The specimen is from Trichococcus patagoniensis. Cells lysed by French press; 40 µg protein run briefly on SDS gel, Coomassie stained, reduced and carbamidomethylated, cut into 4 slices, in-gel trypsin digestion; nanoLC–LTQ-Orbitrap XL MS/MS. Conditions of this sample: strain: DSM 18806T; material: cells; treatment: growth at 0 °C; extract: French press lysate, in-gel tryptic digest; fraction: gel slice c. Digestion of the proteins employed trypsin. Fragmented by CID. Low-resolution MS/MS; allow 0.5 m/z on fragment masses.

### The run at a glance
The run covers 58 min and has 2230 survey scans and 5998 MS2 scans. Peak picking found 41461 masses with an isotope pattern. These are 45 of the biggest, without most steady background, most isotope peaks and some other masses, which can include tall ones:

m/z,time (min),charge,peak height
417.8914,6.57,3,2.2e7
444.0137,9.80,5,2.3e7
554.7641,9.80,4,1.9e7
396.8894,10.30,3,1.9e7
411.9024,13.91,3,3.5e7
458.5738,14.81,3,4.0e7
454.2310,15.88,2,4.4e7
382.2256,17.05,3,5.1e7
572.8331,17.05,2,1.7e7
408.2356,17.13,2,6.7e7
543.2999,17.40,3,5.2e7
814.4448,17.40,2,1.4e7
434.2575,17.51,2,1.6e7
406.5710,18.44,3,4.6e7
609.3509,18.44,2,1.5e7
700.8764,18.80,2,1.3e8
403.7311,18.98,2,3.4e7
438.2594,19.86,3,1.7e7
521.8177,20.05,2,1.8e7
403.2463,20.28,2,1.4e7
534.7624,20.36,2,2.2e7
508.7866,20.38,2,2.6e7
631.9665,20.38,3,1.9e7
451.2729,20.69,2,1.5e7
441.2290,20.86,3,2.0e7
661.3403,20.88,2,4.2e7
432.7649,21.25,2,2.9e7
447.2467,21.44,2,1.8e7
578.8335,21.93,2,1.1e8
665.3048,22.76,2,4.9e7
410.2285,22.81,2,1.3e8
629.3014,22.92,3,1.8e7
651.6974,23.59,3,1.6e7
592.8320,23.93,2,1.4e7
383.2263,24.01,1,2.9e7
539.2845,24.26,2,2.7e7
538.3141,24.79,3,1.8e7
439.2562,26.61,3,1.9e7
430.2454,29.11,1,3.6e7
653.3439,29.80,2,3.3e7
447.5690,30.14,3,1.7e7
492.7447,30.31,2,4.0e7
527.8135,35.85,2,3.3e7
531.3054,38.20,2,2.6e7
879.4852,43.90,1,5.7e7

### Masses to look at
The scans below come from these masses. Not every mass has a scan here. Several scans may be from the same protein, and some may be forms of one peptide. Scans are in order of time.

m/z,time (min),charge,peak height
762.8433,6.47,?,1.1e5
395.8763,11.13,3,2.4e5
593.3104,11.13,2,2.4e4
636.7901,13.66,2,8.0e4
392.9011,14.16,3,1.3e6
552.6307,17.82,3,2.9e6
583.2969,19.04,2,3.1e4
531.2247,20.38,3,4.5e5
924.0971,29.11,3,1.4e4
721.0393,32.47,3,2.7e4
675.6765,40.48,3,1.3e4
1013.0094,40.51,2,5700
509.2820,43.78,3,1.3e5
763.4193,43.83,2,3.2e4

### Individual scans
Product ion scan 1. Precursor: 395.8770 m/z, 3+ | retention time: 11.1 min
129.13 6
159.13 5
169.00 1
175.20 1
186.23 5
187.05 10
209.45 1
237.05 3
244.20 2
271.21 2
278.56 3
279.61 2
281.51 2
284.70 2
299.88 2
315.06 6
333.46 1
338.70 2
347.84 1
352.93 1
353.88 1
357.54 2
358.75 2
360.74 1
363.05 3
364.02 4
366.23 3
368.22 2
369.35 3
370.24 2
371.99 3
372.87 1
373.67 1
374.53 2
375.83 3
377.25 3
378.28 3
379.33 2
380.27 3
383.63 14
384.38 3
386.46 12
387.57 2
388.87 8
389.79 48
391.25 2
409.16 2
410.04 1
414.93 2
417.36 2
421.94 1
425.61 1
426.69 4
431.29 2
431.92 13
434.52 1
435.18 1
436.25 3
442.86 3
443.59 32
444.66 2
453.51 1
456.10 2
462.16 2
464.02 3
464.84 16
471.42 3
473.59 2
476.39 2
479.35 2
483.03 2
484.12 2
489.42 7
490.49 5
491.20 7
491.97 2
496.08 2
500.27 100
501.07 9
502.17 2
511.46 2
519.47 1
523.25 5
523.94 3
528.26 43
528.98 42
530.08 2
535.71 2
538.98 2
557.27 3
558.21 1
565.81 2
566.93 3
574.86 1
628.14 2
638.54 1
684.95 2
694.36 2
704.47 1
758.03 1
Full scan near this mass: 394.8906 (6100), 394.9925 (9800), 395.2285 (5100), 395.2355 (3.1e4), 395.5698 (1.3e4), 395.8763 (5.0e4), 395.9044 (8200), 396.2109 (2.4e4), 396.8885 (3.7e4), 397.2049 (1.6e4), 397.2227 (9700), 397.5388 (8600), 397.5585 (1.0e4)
Fragment assignments:
| m/z | ion |
|---|---|
| 159.13 | a2 |
| 187.05 | b2 |
| 389.79 | parent-H2O+++ |
| 436.25 | b8++ |
| 443.59 | y8++ |
| 500.27 | y9++ |
| 557.27 | b5 |
Top candidate: DAIKEADQAPK
Conf.: 0.99
Other candidates: n/a

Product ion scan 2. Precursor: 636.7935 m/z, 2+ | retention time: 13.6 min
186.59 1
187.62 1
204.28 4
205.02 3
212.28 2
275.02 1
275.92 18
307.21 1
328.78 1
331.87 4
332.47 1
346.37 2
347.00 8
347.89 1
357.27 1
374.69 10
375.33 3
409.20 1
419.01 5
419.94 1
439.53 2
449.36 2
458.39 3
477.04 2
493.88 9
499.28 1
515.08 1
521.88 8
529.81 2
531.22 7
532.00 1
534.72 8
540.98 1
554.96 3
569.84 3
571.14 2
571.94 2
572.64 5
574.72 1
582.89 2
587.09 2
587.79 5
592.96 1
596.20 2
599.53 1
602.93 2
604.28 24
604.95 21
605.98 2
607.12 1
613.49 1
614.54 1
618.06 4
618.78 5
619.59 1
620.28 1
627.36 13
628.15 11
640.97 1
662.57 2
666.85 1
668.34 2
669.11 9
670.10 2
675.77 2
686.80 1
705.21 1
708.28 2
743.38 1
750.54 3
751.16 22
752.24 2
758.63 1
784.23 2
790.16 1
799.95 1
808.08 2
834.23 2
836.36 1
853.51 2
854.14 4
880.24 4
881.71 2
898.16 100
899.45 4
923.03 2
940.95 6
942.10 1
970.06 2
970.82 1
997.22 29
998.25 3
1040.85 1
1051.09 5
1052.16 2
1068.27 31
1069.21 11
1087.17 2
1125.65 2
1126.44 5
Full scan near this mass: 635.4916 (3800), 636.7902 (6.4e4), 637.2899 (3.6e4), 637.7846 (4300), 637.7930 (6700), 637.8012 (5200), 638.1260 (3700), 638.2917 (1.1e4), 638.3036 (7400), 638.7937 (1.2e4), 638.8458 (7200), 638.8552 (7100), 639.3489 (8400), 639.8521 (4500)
Fragment assignments:
| m/z | ion |
|---|---|
| 275.92 | b3 |
| 331.87 | y4 |
| 347.00 | a4 |
| 419.01 | y5 |
| 419.94 | y5 isotope |
| 493.88 | a5 |
| 521.88 | b5 |
| 534.72 | y11++ |
| 587.09 | y7-NH3 |
| 604.28 | y7 |
| 627.36 | parent-H2O++ |
| 669.11 | b6 |
| 670.10 | b6 isotope |
| 751.16 | y8 |
| 752.24 | y8 isotope |
| 854.14 | b8 |
| 880.24 | y9-H2O |
| 898.16 | y9 |
| 997.22 | y10 |
| 1068.27 | y11 |
Top candidate: GM[Oxidation]AVFM[Oxidation]GQSGAGK
Conf.: 0.99
Other candidates: n/a

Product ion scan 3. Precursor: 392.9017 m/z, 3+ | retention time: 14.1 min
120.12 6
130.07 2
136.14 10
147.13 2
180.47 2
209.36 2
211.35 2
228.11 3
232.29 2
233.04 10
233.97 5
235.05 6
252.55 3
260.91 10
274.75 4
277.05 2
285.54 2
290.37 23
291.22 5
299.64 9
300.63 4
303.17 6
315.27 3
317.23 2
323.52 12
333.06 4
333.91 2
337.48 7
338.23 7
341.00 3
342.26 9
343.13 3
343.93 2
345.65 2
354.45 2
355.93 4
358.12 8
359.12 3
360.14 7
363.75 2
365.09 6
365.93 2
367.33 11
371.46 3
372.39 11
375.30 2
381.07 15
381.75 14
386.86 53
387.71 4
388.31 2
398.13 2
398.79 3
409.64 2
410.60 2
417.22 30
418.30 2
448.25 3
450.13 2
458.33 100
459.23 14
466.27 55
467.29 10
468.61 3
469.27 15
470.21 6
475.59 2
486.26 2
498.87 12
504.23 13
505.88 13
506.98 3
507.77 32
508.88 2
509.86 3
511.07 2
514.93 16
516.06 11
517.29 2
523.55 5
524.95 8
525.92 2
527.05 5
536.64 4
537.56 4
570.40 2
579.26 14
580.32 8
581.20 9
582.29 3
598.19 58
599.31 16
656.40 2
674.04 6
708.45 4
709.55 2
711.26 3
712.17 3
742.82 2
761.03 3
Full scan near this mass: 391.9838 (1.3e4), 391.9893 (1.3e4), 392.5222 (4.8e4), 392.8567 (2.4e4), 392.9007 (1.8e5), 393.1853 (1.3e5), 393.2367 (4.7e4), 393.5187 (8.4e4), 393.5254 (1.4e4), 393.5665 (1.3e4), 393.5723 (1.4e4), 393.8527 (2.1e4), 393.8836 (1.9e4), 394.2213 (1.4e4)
Fragment assignments: no ion series assigned
Top candidate: no reliable match

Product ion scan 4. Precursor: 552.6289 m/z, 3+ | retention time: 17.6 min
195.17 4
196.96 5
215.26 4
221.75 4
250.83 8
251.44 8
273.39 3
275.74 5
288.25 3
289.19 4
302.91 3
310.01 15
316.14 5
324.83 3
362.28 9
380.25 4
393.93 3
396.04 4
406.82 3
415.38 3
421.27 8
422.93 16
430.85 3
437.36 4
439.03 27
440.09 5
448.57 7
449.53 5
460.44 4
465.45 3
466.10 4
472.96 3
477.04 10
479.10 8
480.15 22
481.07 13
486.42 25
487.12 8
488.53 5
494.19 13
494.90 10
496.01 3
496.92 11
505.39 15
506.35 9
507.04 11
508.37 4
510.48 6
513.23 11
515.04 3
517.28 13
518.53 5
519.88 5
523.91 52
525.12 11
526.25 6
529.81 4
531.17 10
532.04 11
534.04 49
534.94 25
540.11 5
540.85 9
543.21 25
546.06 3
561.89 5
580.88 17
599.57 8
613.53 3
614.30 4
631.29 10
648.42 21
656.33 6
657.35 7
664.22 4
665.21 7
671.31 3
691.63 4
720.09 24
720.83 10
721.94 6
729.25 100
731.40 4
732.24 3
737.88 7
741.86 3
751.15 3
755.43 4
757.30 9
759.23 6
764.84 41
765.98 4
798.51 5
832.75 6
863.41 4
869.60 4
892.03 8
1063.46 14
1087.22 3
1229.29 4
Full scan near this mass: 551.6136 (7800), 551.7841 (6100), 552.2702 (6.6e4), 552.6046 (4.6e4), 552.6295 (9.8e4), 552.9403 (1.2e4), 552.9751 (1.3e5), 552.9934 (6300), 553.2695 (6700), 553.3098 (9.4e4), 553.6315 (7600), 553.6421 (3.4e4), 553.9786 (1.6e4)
Fragment assignments: no ion series assigned
Top candidate: no peptide assigned

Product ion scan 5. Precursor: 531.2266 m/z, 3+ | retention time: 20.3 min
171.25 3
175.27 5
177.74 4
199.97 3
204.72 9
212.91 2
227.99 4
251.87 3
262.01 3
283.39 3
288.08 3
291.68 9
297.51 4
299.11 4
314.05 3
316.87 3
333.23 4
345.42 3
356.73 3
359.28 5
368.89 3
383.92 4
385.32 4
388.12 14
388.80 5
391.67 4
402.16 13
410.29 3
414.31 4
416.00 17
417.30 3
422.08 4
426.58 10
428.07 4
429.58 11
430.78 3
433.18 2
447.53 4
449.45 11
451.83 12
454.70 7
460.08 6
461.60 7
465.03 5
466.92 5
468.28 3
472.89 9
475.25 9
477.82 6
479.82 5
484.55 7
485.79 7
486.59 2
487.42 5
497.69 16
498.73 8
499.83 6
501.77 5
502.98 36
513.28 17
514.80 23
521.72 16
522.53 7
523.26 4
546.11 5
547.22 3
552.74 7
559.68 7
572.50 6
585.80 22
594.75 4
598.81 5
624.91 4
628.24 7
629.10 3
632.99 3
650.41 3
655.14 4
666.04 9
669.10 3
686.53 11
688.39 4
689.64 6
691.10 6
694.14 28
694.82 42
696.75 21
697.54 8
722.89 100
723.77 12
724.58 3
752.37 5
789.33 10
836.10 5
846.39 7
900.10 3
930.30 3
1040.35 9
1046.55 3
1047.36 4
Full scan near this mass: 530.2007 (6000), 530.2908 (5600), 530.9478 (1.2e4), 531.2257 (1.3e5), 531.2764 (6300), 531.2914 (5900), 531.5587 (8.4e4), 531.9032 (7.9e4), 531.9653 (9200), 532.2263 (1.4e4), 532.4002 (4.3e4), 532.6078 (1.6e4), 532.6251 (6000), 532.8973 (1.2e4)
Fragment assignments:
| m/z | ion |
|---|---|
| 402.16 | b7++ |
| 422.08 | b4 |
| 451.83 | y7++ |
| 514.80 | b9-H2O++ |
| 585.80 | y9++ |
| 666.04 | y10++ |
| 694.14 | y11++ |
| 722.89 | y12++ |
| 789.33 | y6 |
| 1046.55 | b9 |
Top candidate: FGGC[Carbamidomethyl]MHINEPNC[Carbamidomethyl]R
Conf.: 0.99
Other candidates: n/a

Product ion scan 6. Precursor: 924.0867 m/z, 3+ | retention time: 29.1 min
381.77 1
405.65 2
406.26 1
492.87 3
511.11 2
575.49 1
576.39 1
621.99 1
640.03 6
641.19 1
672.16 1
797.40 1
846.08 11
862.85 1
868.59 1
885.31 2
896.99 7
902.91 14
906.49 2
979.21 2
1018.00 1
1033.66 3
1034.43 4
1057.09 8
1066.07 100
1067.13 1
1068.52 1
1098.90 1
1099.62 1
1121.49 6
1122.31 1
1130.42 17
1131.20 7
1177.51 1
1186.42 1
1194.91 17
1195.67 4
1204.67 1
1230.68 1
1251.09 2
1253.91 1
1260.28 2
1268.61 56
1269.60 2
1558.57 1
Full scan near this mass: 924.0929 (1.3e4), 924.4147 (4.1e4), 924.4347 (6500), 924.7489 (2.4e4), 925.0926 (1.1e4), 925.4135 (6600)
Fragment assignments:
| m/z | ion |
|---|---|
| 492.87 | b4-H2O |
| 511.11 | b4 |
| 640.03 | b5 |
| 641.19 | b5 isotope |
| 846.08 | y14++ or y21+++ |
| 1033.66 | b17++ |
| 1057.09 | y18-H2O++ |
| 1066.07 | y18++ |
| 1121.49 | y19-H2O++ |
| 1130.42 | y19++ |
| 1194.91 | y20++ |
| 1268.61 | y21++ |
Top candidate: SM[Oxidation]FEEPNQTM[Oxidation]AEQIAYYEAKETK
Conf.: 0.90
Other candidates: n/a

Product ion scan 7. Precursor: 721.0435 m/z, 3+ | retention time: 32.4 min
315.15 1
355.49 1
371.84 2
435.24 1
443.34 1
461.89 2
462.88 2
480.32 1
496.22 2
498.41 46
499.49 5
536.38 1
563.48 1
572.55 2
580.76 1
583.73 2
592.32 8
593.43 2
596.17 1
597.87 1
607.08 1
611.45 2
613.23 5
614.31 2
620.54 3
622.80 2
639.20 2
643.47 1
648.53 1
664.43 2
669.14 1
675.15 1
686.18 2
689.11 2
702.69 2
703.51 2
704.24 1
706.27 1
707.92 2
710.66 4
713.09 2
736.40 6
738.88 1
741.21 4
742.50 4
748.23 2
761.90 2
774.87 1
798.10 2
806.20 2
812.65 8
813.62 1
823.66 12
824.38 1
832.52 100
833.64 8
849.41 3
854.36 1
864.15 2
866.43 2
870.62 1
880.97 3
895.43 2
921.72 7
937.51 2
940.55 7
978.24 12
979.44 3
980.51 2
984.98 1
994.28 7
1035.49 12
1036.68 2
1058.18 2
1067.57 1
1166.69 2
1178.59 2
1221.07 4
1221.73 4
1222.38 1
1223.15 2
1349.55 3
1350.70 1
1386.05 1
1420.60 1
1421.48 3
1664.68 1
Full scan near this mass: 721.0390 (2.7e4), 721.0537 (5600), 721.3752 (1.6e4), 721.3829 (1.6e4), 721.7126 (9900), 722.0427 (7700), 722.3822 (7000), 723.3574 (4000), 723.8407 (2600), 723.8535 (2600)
Fragment assignments:
| m/z | ion |
|---|---|
| 498.41 | y4 |
| 499.49 | y4 isotope |
| 592.32 | y10++ |
| 613.23 | y5 |
| 614.31 | y5 isotope |
| 736.40 | b6 |
| 812.65 | y7 |
| 813.62 | y7 isotope |
| 823.66 | b14-H2O++ |
| 832.52 | b14++ |
| 849.41 | b7 |
| 880.97 | b15++ |
| 921.72 | y16++ |
| 937.51 | b16++ |
| 940.55 | y8 |
| 978.24 | b8 |
| 979.44 | b8 isotope |
| 994.28 | b17++ |
| 1035.49 | b9 |
| 1036.68 | b9 isotope |
| 1221.73 | b10 |
| 1349.55 | b11 |
| 1350.70 | b11 isotope |
Top candidate: YRDTAELEGWQAKDPLIR
Conf.: 0.99
Other candidates: n/a

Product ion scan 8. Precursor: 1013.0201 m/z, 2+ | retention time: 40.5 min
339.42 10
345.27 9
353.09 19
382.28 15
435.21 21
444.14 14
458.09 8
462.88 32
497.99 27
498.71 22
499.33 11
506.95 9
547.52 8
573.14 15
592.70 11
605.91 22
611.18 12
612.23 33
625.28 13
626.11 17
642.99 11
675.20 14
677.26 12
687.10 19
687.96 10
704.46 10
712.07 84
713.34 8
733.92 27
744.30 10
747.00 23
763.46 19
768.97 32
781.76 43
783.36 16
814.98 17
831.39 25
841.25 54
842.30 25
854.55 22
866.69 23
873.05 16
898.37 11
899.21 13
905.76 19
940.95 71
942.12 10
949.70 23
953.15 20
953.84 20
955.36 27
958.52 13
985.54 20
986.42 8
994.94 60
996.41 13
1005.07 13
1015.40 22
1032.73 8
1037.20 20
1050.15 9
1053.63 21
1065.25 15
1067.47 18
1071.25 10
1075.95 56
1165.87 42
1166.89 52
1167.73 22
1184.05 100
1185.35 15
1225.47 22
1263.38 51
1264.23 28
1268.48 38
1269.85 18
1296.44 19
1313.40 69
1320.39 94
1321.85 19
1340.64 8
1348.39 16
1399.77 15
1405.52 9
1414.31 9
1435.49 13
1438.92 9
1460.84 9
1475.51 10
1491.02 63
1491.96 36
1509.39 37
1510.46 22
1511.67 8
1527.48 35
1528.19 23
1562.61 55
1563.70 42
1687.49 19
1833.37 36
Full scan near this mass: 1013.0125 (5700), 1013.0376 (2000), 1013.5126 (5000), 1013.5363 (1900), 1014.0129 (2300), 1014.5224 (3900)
Fragment assignments:
| m/z | ion |
|---|---|
| 462.88 | b4 |
| 497.99 | y3 |
| 573.14 | b6-H2O |
| 611.18 | y4 |
| 687.10 | b7-H2O |
| 712.07 | y5 |
| 781.76 | y14++ |
| 831.39 | y15++ |
| 841.25 | y6 |
| 842.30 | y6 isotope |
| 866.69 | y16++ |
| 1067.47 | y8 |
| 1071.25 | b11 |
| 1263.38 | y10 |
| 1264.23 | y10 isotope |
| 1296.44 | b13-NH3 |
| 1313.40 | b13 |
| 1320.39 | y11 |
| 1414.31 | b14 |
| 1527.48 | b15 |
| 1562.61 | y14 |
| 1563.70 | y14 isotope |
| 1687.49 | b16 |
Top candidate: EYAVAGNGPVLIETIC[Carbamidomethyl]YR
Conf.: 0.99
Other candidates: n/a

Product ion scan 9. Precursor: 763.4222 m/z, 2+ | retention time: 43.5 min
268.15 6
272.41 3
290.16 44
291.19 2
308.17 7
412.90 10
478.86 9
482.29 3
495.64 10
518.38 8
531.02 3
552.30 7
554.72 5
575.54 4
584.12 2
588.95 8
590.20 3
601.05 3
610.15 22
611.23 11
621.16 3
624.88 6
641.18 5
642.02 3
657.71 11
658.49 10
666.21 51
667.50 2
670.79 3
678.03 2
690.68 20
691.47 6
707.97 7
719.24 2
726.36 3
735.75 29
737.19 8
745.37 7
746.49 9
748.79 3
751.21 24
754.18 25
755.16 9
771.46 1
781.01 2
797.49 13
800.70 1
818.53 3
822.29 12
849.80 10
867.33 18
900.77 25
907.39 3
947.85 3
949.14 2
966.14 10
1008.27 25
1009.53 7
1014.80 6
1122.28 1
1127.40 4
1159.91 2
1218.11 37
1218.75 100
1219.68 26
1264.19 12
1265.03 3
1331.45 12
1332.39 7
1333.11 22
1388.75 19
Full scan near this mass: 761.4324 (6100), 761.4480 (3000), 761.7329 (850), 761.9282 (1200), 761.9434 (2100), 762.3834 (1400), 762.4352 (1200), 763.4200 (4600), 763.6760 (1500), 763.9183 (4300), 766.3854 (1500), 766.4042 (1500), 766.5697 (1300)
Fragment assignments:
| m/z | ion |
|---|---|
| 290.16 | b3-H2O |
| 495.64 | y8-H2O++ |
| 601.05 | b6-H2O |
| 610.15 | y10++ |
| 666.21 | y11++ |
| 719.24 | a7 |
| 754.18 | parent-H2O++ |
| 907.39 | y7 |
| 1008.27 | y8 |
| 1218.75 | y10 |
| 1219.68 | y10 isotope |
| 1331.45 | y11 |
| 1332.39 | y11 isotope |
| 1388.75 | y12 |
Top candidate: HGLPLTQAFLWSR
Conf.: 0.99
Other candidates: n/a

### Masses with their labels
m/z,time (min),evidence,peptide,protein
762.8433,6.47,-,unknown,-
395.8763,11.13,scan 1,DAIKEADQAPK,Pyruvate dehydrogenase E1 component subunit alpha (A0A2T5IRE5)
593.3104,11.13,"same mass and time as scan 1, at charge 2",DAIKEADQAPK,Pyruvate dehydrogenase E1 component subunit alpha (A0A2T5IRE5)
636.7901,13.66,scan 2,GM[Oxidation]AVFM[Oxidation]GQSGAGK,rsgA
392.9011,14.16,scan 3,unknown,-
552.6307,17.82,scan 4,unknown,-
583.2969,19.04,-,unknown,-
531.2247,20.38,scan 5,FGGC[Carbamidomethyl]MHINEPNC[Carbamidomethyl]R,rsgA
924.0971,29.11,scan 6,SM[Oxidation]FEEPNQTM[Oxidation]AEQIAYYEAKETK,Pyruvate dehydrogenase E1 component subunit alpha (A0A2T5IRE5)
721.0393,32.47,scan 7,YRDTAELEGWQAKDPLIR,Pyruvate dehydrogenase E1 component subunit alpha (A0A2T5IRE5)
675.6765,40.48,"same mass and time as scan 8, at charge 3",EYAVAGNGPVLIETIC[Carbamidomethyl]YR,Pyruvate dehydrogenase E1 component subunit alpha (A0A2T5IRE5)
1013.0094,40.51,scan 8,EYAVAGNGPVLIETIC[Carbamidomethyl]YR,Pyruvate dehydrogenase E1 component subunit alpha (A0A2T5IRE5)
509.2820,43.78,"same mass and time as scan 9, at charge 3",HGLPLTQAFLWSR,Pyruvate dehydrogenase E1 component subunit alpha (A0A2T5IRE5)
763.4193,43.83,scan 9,HGLPLTQAFLWSR,Pyruvate dehydrogenase E1 component subunit alpha (A0A2T5IRE5)

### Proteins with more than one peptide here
- Scans 1, 6, 7, 8 and 9: 5 peptides of Pyruvate dehydrogenase E1 component subunit alpha (C8U37_101217, A0A2T5IRE5). These scans cover residues 112-124, 251-268, 282-299, 328-338 and 347-369 of its 369 residues.
- Scans 2 and 5: 2 peptides of Small ribosomal subunit biogenesis GTPase RsgA (rsgA, A0A2T5IRG3). These scans cover residues 161-173 and 250-262 of its 300 residues.